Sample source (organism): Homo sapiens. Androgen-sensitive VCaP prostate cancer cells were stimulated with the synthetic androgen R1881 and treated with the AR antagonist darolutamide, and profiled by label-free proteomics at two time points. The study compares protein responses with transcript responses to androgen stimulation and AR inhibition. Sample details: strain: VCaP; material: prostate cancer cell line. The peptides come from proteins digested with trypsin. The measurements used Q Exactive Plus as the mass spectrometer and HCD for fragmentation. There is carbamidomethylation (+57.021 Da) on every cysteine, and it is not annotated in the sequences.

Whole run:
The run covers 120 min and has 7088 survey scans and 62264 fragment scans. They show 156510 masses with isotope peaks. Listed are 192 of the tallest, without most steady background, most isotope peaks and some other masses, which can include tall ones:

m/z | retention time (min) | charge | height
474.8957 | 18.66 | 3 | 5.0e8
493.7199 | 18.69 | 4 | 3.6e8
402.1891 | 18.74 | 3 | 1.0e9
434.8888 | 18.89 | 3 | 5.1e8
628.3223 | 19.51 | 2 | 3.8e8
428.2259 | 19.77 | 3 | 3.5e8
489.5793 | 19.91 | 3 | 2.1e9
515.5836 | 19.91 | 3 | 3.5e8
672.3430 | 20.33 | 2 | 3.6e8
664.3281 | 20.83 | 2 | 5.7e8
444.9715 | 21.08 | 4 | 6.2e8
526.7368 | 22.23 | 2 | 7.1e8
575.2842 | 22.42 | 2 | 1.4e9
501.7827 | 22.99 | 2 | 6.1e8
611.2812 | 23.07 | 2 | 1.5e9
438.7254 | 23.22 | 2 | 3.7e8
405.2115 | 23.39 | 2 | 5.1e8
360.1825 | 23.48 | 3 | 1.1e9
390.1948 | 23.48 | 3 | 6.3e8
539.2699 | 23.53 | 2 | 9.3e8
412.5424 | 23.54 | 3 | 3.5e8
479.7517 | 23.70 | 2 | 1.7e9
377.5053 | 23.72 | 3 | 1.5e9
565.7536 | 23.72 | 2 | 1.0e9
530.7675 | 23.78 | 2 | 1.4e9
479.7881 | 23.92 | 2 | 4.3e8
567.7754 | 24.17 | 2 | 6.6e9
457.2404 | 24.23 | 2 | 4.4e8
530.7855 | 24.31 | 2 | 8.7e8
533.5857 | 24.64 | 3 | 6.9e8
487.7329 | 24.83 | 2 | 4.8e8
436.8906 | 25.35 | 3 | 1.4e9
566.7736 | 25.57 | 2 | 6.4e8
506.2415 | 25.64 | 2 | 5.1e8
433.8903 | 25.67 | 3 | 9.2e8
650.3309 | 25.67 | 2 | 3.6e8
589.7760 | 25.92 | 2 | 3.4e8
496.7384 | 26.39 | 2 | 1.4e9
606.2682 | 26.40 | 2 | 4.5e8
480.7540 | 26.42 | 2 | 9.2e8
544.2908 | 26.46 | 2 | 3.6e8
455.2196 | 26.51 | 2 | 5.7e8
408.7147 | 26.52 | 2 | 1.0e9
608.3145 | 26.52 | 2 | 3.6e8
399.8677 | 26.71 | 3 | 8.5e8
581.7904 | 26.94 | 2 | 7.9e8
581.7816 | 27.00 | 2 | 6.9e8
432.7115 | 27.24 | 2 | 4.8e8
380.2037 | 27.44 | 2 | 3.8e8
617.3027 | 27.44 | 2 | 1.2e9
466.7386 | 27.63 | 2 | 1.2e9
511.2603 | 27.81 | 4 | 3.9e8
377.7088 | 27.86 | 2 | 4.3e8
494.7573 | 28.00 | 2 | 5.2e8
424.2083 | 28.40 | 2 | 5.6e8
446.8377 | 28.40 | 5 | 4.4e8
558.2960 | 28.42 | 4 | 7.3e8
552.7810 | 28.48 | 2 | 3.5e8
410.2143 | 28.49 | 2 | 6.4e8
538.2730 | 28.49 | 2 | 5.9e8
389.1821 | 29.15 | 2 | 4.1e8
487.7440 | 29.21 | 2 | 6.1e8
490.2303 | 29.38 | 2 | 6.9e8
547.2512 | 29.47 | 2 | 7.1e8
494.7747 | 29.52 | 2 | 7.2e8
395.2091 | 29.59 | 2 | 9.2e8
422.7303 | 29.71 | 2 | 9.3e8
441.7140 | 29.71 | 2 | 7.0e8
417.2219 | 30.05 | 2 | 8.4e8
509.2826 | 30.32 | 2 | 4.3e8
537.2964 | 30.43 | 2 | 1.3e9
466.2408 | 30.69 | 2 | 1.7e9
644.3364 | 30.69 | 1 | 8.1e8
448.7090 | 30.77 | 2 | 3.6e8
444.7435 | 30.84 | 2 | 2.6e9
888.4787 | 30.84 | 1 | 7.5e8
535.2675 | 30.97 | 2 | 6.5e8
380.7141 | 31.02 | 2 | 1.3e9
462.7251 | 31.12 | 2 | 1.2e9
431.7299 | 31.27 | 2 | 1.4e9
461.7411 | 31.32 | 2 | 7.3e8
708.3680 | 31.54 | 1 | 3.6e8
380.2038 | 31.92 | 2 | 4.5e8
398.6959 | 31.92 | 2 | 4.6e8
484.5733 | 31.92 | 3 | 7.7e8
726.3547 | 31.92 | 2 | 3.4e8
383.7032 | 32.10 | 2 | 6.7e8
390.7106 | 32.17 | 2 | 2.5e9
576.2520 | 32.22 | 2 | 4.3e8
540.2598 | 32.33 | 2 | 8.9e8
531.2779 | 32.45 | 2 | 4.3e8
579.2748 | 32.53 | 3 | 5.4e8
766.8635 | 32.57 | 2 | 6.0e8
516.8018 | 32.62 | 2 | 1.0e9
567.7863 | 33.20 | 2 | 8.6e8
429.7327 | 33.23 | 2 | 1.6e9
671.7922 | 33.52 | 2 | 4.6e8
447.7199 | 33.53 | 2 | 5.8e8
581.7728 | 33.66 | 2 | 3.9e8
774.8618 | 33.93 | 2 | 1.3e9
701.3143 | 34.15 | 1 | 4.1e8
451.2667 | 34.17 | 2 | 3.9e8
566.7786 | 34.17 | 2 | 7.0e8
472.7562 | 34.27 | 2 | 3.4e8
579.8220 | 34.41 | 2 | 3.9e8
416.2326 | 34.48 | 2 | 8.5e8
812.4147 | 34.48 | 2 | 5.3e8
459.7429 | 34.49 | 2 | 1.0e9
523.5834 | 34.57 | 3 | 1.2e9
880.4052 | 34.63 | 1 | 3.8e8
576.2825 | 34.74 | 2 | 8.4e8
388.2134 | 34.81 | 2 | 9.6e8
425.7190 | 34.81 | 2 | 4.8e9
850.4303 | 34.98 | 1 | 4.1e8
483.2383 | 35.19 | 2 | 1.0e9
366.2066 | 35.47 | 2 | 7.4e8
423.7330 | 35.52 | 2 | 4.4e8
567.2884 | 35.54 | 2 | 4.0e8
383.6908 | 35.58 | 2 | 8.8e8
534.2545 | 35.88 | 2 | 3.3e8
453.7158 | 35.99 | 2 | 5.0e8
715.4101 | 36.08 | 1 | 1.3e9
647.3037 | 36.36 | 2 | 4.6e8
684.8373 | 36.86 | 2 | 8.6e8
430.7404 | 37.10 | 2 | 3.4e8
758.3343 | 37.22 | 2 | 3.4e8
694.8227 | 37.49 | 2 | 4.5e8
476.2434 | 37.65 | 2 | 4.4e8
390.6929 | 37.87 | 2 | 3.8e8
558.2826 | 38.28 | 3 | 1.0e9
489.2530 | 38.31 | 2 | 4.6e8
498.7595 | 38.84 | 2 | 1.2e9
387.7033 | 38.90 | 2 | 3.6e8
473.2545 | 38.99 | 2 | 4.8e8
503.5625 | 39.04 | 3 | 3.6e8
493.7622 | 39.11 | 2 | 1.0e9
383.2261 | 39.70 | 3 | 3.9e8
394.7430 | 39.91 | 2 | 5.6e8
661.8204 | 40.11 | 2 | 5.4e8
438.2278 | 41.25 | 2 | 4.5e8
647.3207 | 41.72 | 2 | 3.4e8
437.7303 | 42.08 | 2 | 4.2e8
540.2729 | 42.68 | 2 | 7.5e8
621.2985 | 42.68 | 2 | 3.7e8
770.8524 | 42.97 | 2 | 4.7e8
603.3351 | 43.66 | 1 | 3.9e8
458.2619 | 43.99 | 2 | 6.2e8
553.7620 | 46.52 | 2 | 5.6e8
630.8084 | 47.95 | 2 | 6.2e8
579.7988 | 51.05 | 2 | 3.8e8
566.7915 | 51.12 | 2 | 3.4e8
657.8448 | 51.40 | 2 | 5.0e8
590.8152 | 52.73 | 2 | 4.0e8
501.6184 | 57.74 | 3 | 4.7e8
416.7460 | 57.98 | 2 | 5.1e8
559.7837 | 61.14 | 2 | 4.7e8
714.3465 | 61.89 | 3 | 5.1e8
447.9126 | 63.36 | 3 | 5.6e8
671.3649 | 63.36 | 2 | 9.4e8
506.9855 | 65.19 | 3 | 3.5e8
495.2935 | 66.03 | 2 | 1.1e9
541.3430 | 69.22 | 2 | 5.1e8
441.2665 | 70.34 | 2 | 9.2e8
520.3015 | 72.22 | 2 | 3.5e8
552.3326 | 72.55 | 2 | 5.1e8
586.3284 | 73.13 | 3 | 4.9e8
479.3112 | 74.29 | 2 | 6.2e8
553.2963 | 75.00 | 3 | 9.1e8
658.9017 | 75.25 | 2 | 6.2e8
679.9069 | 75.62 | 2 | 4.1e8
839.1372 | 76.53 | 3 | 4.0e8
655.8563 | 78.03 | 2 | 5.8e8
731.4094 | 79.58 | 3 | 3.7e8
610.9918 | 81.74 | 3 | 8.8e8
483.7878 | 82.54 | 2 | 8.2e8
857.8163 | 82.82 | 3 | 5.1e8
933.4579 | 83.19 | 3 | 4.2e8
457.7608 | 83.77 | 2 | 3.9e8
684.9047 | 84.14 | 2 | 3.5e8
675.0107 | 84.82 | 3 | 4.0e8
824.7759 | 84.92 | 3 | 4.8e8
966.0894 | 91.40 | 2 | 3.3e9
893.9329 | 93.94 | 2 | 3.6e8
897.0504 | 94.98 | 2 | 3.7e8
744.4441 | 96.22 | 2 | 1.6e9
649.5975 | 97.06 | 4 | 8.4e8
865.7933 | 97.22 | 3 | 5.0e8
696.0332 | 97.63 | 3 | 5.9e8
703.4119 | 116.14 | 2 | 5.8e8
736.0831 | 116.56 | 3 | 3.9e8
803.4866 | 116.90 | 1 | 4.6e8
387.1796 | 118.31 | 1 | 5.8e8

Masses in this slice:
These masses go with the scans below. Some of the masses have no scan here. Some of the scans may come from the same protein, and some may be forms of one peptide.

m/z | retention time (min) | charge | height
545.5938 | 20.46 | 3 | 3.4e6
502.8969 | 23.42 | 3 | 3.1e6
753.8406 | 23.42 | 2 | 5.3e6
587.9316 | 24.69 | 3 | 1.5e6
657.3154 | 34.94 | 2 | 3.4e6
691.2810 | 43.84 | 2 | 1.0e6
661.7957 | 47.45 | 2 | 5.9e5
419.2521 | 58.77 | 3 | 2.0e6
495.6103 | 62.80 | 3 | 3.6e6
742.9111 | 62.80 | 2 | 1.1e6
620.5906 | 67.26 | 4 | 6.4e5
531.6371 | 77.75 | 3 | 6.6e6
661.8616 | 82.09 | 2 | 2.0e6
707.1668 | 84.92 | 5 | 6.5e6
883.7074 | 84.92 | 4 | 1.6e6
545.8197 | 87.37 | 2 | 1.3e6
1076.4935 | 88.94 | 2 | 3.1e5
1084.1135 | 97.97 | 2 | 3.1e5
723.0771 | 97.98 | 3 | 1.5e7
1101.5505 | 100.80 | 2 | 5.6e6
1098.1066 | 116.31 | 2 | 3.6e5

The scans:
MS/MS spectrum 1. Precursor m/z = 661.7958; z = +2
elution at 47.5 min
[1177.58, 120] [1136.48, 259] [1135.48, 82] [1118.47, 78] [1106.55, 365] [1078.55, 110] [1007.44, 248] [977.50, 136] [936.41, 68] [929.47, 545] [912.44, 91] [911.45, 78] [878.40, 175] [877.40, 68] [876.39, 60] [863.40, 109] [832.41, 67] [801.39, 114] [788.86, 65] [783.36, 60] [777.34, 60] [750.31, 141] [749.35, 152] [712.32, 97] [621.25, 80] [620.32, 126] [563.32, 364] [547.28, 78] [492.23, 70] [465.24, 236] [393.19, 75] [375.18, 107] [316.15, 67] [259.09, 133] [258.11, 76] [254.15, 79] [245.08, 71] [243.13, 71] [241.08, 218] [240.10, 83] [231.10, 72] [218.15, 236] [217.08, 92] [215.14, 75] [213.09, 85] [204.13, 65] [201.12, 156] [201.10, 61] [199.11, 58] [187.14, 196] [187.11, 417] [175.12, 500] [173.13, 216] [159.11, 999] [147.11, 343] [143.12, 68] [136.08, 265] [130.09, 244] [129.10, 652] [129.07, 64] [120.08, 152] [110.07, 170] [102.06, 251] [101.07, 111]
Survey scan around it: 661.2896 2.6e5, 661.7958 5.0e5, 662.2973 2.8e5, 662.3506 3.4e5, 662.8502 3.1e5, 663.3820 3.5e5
Interpretation: SVEEEEQVW[+31.9898]R
Probability correct: 90%
From: Ribosome-binding protein 1 (RRBP1, Q9P2E9)
Peaks accounted for:
mz,ion
175.12,y1
393.19,y2
620.32,y4
749.35,y5
878.40,y6
1007.44,y7
1136.48,y8
187.11,b2
316.15,b3
375.18,y2-H2O
1118.47,y8-H2O
159.11,a2
101.07,imm(Q)
102.06,imm(E)

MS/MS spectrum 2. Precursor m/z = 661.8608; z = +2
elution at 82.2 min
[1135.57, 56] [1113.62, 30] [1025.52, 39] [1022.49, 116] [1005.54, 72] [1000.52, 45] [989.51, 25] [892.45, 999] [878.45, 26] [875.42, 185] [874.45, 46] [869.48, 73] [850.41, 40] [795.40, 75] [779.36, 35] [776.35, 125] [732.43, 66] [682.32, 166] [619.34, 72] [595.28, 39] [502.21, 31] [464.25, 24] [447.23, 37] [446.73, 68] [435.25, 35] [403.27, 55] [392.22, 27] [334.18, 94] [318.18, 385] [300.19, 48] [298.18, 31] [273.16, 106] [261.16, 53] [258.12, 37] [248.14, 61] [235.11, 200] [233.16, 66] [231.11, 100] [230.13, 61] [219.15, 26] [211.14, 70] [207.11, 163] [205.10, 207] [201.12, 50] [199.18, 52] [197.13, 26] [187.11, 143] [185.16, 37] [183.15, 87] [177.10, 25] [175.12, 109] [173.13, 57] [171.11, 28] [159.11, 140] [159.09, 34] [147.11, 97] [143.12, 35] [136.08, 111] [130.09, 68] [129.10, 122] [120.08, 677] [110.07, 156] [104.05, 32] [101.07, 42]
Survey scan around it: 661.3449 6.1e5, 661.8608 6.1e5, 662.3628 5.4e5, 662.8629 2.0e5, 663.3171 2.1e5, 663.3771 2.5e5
Interpretation: FGLLPLSMTSTR
Probability correct: 99%
From: Conserved oligomeric Golgi complex subunit 1 (COG1, Q8WTW3)
Peaks accounted for:
mz,ion
175.12,y1
464.25,y4
595.28,y5
682.32,y6
795.40,y7
892.45,y8
446.73,y8^2
1005.54,y9
205.10,b2
318.18,b3
874.45,y8-H2O
875.42,y8-NH3
177.10,a2
143.12,internal GL-CO
171.11,internal GL
173.13,internal LS-CO
183.15,internal LP-CO
201.12,internal LS
211.14,internal LP
298.18,internal PLS
104.05,imm(M)
120.08,imm(F)

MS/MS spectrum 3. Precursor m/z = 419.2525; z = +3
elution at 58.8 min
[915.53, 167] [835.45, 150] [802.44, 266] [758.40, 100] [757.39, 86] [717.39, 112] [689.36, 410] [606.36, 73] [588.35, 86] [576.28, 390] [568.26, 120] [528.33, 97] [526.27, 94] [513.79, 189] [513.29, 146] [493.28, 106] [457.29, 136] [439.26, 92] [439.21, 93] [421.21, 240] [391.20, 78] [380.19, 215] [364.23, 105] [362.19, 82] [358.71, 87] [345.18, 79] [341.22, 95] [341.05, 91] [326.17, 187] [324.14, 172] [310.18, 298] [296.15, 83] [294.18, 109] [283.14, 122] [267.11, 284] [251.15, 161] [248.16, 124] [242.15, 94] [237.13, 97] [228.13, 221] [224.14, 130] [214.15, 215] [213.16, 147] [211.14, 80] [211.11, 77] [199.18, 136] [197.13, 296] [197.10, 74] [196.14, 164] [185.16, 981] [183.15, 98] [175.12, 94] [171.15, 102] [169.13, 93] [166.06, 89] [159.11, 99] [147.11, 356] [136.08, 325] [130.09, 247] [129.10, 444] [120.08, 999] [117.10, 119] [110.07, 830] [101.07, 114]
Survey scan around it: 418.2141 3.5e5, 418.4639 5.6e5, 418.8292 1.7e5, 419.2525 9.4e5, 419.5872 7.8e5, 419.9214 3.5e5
Interpretation: LVQLILHEYK
Probability correct: 99%
From: Developmentally-regulated GTP-binding protein 2 (DRG2, P55039)
Peaks accounted for:
mz,ion
147.11,y1
310.18,y2
439.21,y3
576.28,y4
689.36,y5
345.18,y5^2
802.44,y6
915.53,y7
213.16,b2
341.22,b3
129.10,y1-H2O
130.09,y1-NH3
421.21,y3-H2O
211.11,y3-H2O^2
513.29,y8-H2O^2
513.79,y8-NH3^2
185.16,a2
214.15,internal QL-CO
228.13,internal VQ
242.15,internal QL
251.15,internal LH
267.11,internal HE
364.23,internal ILH
380.19,internal LHE
493.28,internal ILHE
101.07,imm(Q)
110.07,imm(H)
136.08,imm(Y)

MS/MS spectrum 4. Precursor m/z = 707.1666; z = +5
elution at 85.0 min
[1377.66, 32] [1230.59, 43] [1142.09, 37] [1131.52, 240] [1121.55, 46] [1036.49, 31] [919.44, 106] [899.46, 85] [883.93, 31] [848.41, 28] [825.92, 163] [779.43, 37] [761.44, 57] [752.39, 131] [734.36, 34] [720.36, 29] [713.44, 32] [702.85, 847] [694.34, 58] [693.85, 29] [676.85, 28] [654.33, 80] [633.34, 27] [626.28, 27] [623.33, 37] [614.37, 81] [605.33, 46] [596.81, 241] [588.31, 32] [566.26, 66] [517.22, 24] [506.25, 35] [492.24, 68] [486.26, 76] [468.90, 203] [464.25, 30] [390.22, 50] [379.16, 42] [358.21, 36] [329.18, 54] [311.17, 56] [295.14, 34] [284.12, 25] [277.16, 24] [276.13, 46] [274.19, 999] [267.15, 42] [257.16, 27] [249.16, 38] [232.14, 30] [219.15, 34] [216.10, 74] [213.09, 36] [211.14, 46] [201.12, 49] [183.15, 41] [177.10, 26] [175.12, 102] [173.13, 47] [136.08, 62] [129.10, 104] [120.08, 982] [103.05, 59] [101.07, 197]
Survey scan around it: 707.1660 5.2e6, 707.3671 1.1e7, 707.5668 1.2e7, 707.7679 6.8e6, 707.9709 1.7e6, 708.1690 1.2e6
Interpretation: LSQYLDSSQVKPLFQFFVPDALNDRHPDVR
Probability correct: 99%
From: Stalled ribosome sensor GCN1 (GCN1, Q92616)
Peaks accounted for:
mz,ion
175.12,y1
274.19,y2
623.33,y5
779.43,y6
390.22,y6^2
596.81,y10^2
654.33,y11^2
702.85,y12^2
468.90,y12^3
752.39,y13^2
825.92,y14^2
899.46,y15^2
1142.09,y19^2
201.12,b2
329.18,b3
492.24,b4
605.33,b5
720.36,b6
1121.55,b10
257.16,y2-NH3
693.85,y12-H2O^2
694.34,y12-NH3^2
311.17,b3-H2O
588.31,b5-NH3
173.13,a2
464.25,a4
183.15,internal PL-CO
211.14,internal PL
213.09,internal PD
216.10,internal SQ
267.15,internal FF-CO
276.13,internal FQ
284.12,internal PDA
295.14,internal FF
358.21,internal PLF
379.16,internal SQY
506.25,internal DRHP
626.28,internal PDALND
633.34,internal PLFQF
101.07,imm(Q)
120.08,imm(F)
136.08,imm(Y)

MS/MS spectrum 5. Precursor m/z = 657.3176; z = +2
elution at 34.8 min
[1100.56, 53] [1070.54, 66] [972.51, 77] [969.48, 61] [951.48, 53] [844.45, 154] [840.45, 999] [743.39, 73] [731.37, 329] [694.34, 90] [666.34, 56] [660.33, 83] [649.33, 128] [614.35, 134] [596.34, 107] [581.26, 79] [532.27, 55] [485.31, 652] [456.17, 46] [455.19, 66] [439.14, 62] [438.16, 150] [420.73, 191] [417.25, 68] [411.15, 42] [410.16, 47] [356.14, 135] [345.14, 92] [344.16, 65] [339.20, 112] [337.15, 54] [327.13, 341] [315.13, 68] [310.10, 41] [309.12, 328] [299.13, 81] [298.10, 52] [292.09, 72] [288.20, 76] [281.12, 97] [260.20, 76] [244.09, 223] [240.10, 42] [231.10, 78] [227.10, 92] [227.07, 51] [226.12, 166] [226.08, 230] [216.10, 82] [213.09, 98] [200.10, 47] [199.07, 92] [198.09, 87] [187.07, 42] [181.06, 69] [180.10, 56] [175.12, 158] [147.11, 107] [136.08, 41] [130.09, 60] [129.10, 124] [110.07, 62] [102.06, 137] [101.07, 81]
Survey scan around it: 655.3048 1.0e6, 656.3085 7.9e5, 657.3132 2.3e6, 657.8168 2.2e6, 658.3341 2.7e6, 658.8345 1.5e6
Interpretation: ENTEPEEPQLK
Probability correct: 99%
From: Isoform 3 of Fibroblast growth factor 13 (FGF13, Q92913-3)
Peaks accounted for:
mz,ion
147.11,y1
260.20,y2
485.31,y4
614.35,y5
743.39,y6
840.45,y7
420.73,y7^2
969.48,y8
1070.54,y9
244.09,b2
345.14,b3
129.10,y1-H2O
130.09,y1-NH3
596.34,y5-H2O
951.48,y8-H2O
226.08,b2-H2O
227.07,b2-NH3
327.13,b3-H2O
456.17,b4-H2O
102.06,a1
216.10,a2
213.09,internal TE-H2O
226.12,internal PQ
227.10,internal EP
231.10,internal TE
339.20,internal PQL
356.14,internal EPE
581.26,internal PEEPQ
694.34,internal PEEPQL
101.07,imm(Q)

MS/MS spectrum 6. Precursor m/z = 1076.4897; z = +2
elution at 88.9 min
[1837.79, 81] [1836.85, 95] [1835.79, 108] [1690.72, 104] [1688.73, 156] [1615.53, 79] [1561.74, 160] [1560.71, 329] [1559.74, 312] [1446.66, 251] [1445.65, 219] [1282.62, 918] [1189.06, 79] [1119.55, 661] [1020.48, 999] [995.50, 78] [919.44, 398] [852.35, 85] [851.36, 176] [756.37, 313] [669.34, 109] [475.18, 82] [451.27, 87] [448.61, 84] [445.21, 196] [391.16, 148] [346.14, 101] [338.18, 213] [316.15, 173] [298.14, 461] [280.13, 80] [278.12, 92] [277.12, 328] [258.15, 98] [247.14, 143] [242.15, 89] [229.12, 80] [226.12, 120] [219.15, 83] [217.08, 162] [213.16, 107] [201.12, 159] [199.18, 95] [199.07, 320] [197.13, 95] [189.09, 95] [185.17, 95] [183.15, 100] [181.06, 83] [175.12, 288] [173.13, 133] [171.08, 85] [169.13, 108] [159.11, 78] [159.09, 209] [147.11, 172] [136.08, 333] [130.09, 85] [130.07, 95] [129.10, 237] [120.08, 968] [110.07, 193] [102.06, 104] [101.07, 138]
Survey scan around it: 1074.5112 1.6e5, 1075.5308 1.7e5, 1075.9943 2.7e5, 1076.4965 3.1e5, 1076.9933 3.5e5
Interpretation: ESVFENYYVTYSSMIYR at M+1
Probability correct: 80%
Close rivals: ESVFEN[+0.9840]YYVTYSSMIYR (confidence 20%)
Either deamidation, or the instrument picked a heavier isotope.
From: Isoform 3 of Fibroblast growth factor 13 (FGF13, Q92913-3) (or a close relative)
Peaks accounted for, taking the likeliest candidate:
mz,ion
175.12,y1
338.18,y2
451.27,y3
669.34,y5
756.37,y6
919.44,y7
1020.48,y8
1119.55,y9
1282.62,y10
1559.74,y12
217.08,b2
316.15,b3
199.07,b2-H2O
298.14,b3-H2O
445.21,b4-H2O
851.36,b7-H2O
852.35,b7-NH3
102.06,a1
189.09,a2
173.13,internal VT-CO
201.12,internal VT
219.15,internal VF-CO
247.14,internal VF
277.12,internal FE
278.12,internal NY
391.16,internal FEN
120.08,imm(F)
136.08,imm(Y)

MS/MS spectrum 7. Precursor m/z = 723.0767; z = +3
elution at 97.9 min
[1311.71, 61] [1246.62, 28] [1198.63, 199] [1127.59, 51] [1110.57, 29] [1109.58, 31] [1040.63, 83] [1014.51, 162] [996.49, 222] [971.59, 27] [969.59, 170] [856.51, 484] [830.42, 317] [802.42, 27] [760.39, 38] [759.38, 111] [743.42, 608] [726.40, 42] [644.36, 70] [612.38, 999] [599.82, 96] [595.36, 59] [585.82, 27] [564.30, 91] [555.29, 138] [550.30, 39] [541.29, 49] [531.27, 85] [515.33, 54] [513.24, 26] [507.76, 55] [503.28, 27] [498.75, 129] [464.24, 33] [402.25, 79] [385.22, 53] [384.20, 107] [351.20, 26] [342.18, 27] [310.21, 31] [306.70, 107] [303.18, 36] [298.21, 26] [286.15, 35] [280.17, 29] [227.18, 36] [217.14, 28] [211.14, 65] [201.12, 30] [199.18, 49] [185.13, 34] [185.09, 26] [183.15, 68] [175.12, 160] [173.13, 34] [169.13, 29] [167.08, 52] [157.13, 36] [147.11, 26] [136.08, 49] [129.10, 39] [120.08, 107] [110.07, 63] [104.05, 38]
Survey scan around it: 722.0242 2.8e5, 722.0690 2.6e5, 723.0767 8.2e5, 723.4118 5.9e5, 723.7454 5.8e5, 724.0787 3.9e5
Interpretation: FVHFIDAPSLALIMPIVQR
Probability correct: 99%
From: Stalled ribosome sensor GCN1 (GCN1, Q92616)
Peaks accounted for:
mz,ion
175.12,y1
303.18,y2
402.25,y3
515.33,y4
612.38,y5
306.70,y5^2
743.42,y6
856.51,y7
969.59,y8
1040.63,y9
384.20,b3
531.27,b4
644.36,b5
759.38,b6
830.42,b7
464.24,b8^2
1014.51,b9
507.76,b9^2
1127.59,b10
564.30,b10^2
1198.63,b11
599.82,b11^2
1311.71,b12
286.15,y2-NH3
385.22,y3-NH3
595.36,y5-NH3
726.40,y6-NH3
996.49,b9-H2O
498.75,b9-H2O^2
1109.58,b10-H2O
555.29,b10-H2O^2
503.28,a4
802.42,a7
157.13,internal LA-CO
167.08,internal PS-H2O
173.13,internal SL-CO
183.15,internal PI-CO
185.09,internal PS
185.13,internal LA
199.18,internal LI-CO
201.12,internal SL
211.14,internal PI
227.18,internal LI
298.21,internal LAL
310.21,internal PIV
342.18,internal IMP
513.24,internal HFID
104.05,imm(M)
110.07,imm(H)
120.08,imm(F)

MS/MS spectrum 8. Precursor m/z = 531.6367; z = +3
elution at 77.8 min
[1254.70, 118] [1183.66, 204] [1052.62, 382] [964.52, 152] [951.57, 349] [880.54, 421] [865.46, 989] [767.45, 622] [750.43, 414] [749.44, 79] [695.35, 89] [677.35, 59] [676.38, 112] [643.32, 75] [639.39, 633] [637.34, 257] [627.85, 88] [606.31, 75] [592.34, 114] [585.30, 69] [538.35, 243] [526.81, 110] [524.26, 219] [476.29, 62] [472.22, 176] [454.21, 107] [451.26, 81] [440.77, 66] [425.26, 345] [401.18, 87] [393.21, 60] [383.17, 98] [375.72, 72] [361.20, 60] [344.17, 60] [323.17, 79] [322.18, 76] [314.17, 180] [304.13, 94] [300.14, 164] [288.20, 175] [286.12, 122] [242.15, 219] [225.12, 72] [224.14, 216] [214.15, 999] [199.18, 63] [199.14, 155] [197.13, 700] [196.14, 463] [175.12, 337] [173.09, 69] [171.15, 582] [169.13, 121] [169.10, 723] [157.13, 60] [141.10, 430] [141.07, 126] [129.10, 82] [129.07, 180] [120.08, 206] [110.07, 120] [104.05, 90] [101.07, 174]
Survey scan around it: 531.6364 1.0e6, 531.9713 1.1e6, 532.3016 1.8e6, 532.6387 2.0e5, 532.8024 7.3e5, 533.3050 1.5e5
Interpretation: QLPAMTALQTLHLR
Probability correct: 99%
From: Protein flightless-1 homolog (FLII, Q13045)
Peaks accounted for:
mz,ion
175.12,y1
288.20,y2
425.26,y3
538.35,y4
639.39,y5
767.45,y6
880.54,y7
440.77,y7^2
951.57,y8
476.29,y8^2
1052.62,y9
526.81,y9^2
1183.66,y10
592.34,y10^2
1254.70,y11
627.85,y11^2
676.38,y12^2
451.26,y12^3
242.15,b2
749.44,y6-H2O
750.43,y6-NH3
375.72,y6-NH3^2
224.14,b2-H2O
225.12,b2-NH3
322.18,b3-NH3
393.21,b4-NH3
695.35,b7-H2O
101.07,a1
214.15,a2
141.10,internal PA-CO
169.10,internal PA
173.09,internal TA
286.12,internal AMT-H2O
300.14,internal PAM
304.13,internal AMT
401.18,internal PAMT
472.22,internal PAMTA
585.30,internal PAMTAL
104.05,imm(M)
110.07,imm(H)

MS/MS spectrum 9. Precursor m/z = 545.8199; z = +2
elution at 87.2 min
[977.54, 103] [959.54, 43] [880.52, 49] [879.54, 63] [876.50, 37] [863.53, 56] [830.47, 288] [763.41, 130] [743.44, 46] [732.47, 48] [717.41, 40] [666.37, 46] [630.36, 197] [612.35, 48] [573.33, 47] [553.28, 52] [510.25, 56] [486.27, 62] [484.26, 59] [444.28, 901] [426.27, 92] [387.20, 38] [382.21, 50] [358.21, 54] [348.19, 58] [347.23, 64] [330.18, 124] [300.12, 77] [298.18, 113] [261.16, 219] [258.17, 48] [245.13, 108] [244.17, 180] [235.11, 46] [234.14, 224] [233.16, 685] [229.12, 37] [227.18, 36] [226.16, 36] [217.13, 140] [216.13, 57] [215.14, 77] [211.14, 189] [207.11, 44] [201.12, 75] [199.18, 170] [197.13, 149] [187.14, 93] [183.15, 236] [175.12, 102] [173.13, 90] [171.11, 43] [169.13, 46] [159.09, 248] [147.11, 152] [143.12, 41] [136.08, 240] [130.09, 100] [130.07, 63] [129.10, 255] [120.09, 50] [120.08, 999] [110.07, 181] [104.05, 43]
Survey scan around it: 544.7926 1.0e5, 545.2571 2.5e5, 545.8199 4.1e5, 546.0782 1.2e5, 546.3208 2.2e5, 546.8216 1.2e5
Interpretation: IFSLWPLSK
Probability correct: 99%
From: N-acetylneuraminate (7)9-O-acetyltransferase (CASD1, Q96PB1)
Peaks accounted for:
mz,ion
147.11,y1
234.14,y2
347.23,y3
444.28,y4
630.36,y5
743.44,y6
830.47,y7
977.54,y8
261.16,b2
348.19,b3
129.10,y1-H2O
130.09,y1-NH3
216.13,y2-H2O
426.27,y4-H2O
612.35,y5-H2O
959.54,y8-H2O
330.18,b3-H2O
233.16,a2
173.13,internal SL-CO
183.15,internal PL-CO
201.12,internal SL
207.11,internal FS-CO
211.14,internal PL
235.11,internal FS
298.18,internal PLS
387.20,internal SLW
484.26,internal SLWP
120.08,imm(F)
159.09,imm(W)

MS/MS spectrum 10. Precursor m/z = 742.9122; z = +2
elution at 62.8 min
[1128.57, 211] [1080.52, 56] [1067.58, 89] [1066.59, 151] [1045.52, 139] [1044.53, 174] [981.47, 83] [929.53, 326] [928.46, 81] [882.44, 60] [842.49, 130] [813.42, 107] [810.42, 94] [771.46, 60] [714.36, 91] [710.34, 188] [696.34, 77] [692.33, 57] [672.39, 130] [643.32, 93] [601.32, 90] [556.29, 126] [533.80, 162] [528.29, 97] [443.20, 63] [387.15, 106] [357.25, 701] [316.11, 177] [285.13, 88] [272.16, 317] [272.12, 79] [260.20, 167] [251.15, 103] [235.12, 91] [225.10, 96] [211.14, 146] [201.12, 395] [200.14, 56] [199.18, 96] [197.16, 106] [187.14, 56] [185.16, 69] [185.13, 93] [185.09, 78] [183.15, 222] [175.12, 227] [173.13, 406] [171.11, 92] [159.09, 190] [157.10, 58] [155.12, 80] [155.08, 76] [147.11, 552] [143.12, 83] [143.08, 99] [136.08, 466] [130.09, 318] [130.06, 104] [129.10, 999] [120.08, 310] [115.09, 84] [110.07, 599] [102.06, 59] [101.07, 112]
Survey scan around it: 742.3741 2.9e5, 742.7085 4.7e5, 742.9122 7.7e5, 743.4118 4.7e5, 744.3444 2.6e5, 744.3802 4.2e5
Interpretation: SIAFHSAVSLDPIK
Probability correct: 99%
From: Serine-threonine kinase receptor-associated protein (STRAP, Q9Y3F4)
Peaks accounted for:
mz,ion
147.11,y1
260.20,y2
357.25,y3
672.39,y6
771.46,y7
842.49,y8
929.53,y9
1066.59,y10
533.80,y10^2
201.12,b2
272.16,b3
556.29,b5
643.32,b6
714.36,b7
813.42,b8
1128.57,b11
129.10,y1-H2O
130.09,y1-NH3
696.34,b7-H2O
882.44,b9-H2O
173.13,a2
528.29,a5
143.12,internal AV-CO
171.11,internal AV
183.15,internal PI-CO
185.13,internal IA
211.14,internal PI
225.10,internal HS
285.13,internal FH
443.20,internal AFHS
110.07,imm(H)
120.08,imm(F)

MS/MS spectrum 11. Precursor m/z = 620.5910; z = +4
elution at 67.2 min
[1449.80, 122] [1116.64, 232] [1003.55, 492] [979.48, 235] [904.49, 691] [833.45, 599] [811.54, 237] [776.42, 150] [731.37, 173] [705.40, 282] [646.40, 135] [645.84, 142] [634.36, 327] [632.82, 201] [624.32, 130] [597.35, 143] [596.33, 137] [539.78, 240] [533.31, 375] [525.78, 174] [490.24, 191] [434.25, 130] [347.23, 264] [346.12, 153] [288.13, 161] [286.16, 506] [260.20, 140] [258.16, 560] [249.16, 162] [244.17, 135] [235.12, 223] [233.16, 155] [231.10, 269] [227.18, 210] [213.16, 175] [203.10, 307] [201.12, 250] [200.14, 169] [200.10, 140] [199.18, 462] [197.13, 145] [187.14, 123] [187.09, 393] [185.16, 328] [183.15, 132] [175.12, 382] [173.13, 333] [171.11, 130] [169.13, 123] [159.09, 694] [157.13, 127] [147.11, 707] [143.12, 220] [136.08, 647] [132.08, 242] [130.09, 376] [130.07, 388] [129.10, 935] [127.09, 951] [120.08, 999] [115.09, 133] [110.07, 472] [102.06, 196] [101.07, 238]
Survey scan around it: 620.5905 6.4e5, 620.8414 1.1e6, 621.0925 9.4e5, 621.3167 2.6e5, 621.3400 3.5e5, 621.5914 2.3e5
Interpretation: VWTEDSIAKPHVIVAGAATWSIK
Probability correct: 99%
From: N-acetylneuraminate (7)9-O-acetyltransferase (CASD1, Q96PB1)
Peaks accounted for:
mz,ion
147.11,y1
260.20,y2
347.23,y3
533.31,y4
634.36,y5
705.40,y6
833.45,y8
904.49,y9
1003.55,y10
1116.64,y11
286.16,b2
632.82,b11^2
129.10,y1-H2O
130.09,y1-NH3
258.16,a2
200.10,internal AGA
346.12,internal TED
434.25,internal AKPH
102.06,imm(E)
110.07,imm(H)
159.09,imm(W)

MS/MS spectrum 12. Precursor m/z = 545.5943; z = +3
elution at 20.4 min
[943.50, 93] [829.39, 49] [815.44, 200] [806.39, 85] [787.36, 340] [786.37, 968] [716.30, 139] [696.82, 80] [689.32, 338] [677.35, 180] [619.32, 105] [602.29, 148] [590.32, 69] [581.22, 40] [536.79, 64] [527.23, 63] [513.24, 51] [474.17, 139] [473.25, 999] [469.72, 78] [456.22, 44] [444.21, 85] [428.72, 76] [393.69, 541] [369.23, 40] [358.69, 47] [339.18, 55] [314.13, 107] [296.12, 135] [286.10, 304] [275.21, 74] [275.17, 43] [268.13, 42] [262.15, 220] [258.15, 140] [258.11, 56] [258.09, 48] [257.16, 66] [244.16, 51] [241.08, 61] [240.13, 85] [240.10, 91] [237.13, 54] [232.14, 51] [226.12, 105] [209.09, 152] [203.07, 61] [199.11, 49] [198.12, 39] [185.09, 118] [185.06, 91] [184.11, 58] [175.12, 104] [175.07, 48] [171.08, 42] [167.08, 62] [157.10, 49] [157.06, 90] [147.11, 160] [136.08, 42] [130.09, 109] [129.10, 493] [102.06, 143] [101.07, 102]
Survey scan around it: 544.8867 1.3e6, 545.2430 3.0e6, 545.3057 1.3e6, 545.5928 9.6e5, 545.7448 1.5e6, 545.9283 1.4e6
Interpretation: NKPCTDLESGEEKK
Probability correct: 90%
From: N-acetylneuraminate (7)9-O-acetyltransferase (CASD1, Q96PB1)
Peaks accounted for:
mz,ion
147.11,y1
275.21,y2
590.32,y5
677.35,y6
339.18,y6^2
806.39,y7
696.82,y12^2
716.30,b6
829.39,b7
129.10,y1-H2O
130.09,y1-NH3
258.15,y4-H2O^2
226.12,b2-NH3
102.06,imm(E)

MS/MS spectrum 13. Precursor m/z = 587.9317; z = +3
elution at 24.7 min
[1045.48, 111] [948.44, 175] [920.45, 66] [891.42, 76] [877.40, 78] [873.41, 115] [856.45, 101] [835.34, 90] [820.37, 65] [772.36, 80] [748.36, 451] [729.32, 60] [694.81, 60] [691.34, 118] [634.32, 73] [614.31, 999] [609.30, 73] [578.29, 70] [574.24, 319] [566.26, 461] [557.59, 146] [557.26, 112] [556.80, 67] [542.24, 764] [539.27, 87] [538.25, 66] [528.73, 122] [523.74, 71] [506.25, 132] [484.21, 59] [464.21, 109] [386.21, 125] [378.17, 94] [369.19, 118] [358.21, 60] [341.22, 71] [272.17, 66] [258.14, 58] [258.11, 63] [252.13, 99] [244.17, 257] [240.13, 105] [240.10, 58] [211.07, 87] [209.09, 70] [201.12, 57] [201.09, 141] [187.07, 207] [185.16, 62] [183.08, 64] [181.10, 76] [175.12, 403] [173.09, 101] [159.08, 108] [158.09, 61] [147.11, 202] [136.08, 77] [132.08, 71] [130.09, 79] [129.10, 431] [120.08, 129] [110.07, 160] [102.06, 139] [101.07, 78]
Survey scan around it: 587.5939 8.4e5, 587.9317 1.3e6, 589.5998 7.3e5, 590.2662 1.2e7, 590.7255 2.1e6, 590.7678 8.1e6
Interpretation: M[+15.9949]REDRDVNDPMPNR at M+1
Probability correct: 70%
Close rivals: another sequence or form (confidence 30%)
From: N-acetylgalactosaminyltransferase 7 (GALNT7, Q86SF2), if the peptide is right
Peaks accounted for:
mz,ion
175.12,y1
386.21,y3
614.31,y5
574.24,b9^2
158.09,y1-NH3
369.19,y3-NH3
566.26,precursor-CH4SO^3
102.06,imm(E)

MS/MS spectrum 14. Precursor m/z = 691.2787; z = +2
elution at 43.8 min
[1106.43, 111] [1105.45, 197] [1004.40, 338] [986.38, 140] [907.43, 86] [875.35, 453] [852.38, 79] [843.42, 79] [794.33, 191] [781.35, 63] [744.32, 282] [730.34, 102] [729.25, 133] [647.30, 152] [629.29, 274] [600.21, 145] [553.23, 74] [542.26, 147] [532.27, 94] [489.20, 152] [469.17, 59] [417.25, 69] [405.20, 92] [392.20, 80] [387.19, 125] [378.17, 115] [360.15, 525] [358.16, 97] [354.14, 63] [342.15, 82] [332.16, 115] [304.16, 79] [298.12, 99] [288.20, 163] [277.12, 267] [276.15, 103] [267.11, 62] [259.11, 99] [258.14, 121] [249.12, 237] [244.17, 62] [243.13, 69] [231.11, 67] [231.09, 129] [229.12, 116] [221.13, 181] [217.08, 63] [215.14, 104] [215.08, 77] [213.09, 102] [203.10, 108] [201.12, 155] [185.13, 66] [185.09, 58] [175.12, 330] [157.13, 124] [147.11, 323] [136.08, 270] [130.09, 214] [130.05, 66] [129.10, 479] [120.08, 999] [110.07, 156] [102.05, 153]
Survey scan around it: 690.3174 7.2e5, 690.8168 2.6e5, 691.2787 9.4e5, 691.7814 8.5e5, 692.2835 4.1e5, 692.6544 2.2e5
Interpretation: [+27.9949]-TFTEMDSHEEK
Probability correct: 90%
From: Coatomer subunit delta (ARCN1, P48444)
Peaks accounted for:
mz,ion
147.11,y1
276.15,y2
405.20,y3
542.26,y4
629.29,y5
744.32,y6
875.35,y7
1004.40,y8
1105.45,y9
553.23,y9^2
130.05,b1
277.12,b2
378.17,b3
129.10,y1-H2O
130.09,y1-NH3
258.14,y2-H2O
387.19,y3-H2O
986.38,y8-H2O
360.15,b3-H2O
489.20,b4-H2O
102.05,a1
249.12,a2
267.11,internal HE
354.14,internal SHE
469.17,internal DSHE
110.07,imm(H)
120.08,imm(F)

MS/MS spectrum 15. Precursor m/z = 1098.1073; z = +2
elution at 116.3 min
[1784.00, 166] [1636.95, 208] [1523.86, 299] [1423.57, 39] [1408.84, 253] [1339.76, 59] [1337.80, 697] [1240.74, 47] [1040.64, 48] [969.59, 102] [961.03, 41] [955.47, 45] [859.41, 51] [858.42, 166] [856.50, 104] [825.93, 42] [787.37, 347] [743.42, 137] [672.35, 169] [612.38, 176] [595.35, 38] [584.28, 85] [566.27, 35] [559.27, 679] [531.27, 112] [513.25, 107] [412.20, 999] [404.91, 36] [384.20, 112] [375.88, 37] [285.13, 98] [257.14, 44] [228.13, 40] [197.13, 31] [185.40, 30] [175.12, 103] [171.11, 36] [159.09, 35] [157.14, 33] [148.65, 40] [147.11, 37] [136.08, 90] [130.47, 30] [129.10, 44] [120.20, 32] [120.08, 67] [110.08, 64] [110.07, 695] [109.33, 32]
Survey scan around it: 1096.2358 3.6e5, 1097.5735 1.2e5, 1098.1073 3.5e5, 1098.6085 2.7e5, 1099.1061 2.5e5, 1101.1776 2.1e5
Against scan 7, this peptide measures about 27.99 Da heavier. Recurring here: scan 7's y1, y5, y6, y7, y8 and y9. Moved by the same mass: that scan's b3 to 412.20, b4 to 559.27, b5 to 672.35, b6 to 787.37, b7 to 858.42.
Interpretation: [+27.9949]-FVHFIDAPSLALIMPIVQR
Probability correct: 90%
From: Stalled ribosome sensor GCN1 (GCN1, Q92616)
Peaks accounted for:
mz,ion
175.12,y1
612.38,y5
743.42,y6
856.50,y7
969.59,y8
1040.64,y9
1240.74,y11
1337.80,y12
1408.84,y13
1523.86,y14
1636.95,y15
1784.00,y16
961.03,y17^2
412.20,b3
559.27,b4
672.35,b5
787.37,b6
858.42,b7
955.47,b8
595.35,y5-NH3
384.20,a3
531.27,a4
228.13,internal VQ
257.14,internal HF-CO
285.13,internal HF
513.25,internal HFID
110.07,imm(H)
120.08,imm(F)

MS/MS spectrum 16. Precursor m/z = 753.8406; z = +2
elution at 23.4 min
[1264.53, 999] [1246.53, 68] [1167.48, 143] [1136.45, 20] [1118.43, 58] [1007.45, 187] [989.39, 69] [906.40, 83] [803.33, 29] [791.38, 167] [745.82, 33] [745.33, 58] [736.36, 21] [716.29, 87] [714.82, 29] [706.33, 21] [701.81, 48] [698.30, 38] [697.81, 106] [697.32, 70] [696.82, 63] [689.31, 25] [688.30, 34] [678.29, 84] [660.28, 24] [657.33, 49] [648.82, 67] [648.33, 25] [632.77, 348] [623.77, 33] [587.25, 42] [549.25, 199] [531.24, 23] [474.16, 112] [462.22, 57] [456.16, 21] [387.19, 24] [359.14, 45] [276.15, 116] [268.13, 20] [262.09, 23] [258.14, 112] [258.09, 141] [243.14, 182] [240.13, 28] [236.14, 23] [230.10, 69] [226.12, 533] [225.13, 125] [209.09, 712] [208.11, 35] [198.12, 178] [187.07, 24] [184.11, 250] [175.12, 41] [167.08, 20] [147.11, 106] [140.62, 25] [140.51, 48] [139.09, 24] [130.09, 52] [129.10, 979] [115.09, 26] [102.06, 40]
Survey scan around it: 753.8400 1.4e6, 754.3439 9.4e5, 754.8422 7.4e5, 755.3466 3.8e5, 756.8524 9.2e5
Relative to scan 12, this peptide measures about 128.09 Da lighter. The peaks in common include scan 12's y1. Moved by the same mass, divided by the ion's charge: that scan's y5 to 462.22 (y4 here), y6 to 549.25 (y5 here), y7 to 678.29 (y6 here), y12^2 to 632.77 (y11^2 here).
Interpretation: NKPCTDLESGEEK
Probability correct: 99%
From: N-acetylneuraminate (7)9-O-acetyltransferase (CASD1, Q96PB1)
Peaks accounted for:
mz,ion
147.11,y1
276.15,y2
462.22,y4
549.25,y5
678.29,y6
791.38,y7
906.40,y8
1007.45,y9
1167.48,y10
1264.53,y11
632.77,y11^2
696.82,y12^2
243.14,b2
129.10,y1-H2O
130.09,y1-NH3
258.14,y2-H2O
387.19,y3-H2O
531.24,y5-H2O
660.28,y6-H2O
1246.53,y11-H2O
623.77,y11-H2O^2
688.30,y12-NH3^2
225.13,b2-H2O
226.12,b2-NH3
698.30,b6-H2O
745.33,precursor-NH3^2
187.07,internal GE
230.10,internal PC-CO
258.09,internal PC
262.09,internal CT
359.14,internal PCT
474.16,internal PCTD
587.25,internal PCTDL
716.29,internal PCTDLE
102.06,imm(E)
697.32,y12^2 13C

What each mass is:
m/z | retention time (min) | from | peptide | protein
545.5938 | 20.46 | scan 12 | NKPCTDLESGEEKK | CASD1
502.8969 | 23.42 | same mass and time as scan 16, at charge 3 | NKPCTDLESGEEK | CASD1
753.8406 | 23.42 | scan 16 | NKPCTDLESGEEK | CASD1
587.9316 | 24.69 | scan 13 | M[+15.9949]REDRDVNDPMPNR at M+1 (uncertain) | GALNT7, if the peptide is right
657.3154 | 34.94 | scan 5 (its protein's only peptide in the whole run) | ENTEPEEPQLK | FGF13 (rests on one peptide)
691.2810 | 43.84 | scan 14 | [+27.9949]-TFTEMDSHEEK | ARCN1
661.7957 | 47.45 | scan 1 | SVEEEEQVW[+31.9898]R | RRBP1
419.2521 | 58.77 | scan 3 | LVQLILHEYK | DRG2
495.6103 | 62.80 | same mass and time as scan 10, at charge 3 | SIAFHSAVSLDPIK | STRAP
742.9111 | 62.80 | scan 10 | SIAFHSAVSLDPIK | STRAP
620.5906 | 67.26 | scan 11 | VWTEDSIAKPHVIVAGAATWSIK | CASD1
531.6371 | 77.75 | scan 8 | QLPAMTALQTLHLR | FLII
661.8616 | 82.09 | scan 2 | FGLLPLSMTSTR | COG1
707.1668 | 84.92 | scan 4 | LSQYLDSSQVKPLFQFFVPDALNDRHPDVR | GCN1
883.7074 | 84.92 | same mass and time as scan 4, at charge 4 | LSQYLDSSQVKPLFQFFVPDALNDRHPDVR | GCN1
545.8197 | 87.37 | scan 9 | IFSLWPLSK | CASD1
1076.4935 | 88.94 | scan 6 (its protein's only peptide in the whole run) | ESVFENYYVTYSSMIYR at M+1 (uncertain) | FGF13 (or a close relative) (rests on one peptide)
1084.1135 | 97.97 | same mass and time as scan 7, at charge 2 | FVHFIDAPSLALIMPIVQR | GCN1
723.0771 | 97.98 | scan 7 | FVHFIDAPSLALIMPIVQR | GCN1
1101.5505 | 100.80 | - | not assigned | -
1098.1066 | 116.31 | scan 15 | [+27.9949]-FVHFIDAPSLALIMPIVQR | GCN1

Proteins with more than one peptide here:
- Scans 4, 7 and 15: 2 peptides of Stalled ribosome sensor GCN1 (GCN1, Q92616). These scans cover residues 1244-1273 and 1604-1622 of its 2671 residues.
- Scans 5 and 6: 2 peptides of Isoform 3 of Fibroblast growth factor 13 (FGF13, Q92913-3). These scans cover residues 67-77 and 155-171 of its 255 residues. 1 of the peptides could also come from a close relative.
- Scans 9, 11, 12 and 16: 4 peptides of N-acetylneuraminate (7)9-O-acetyltransferase (CASD1, Q96PB1). These scans cover residues 150-172, 341-354 and 577-585 of its 797 residues.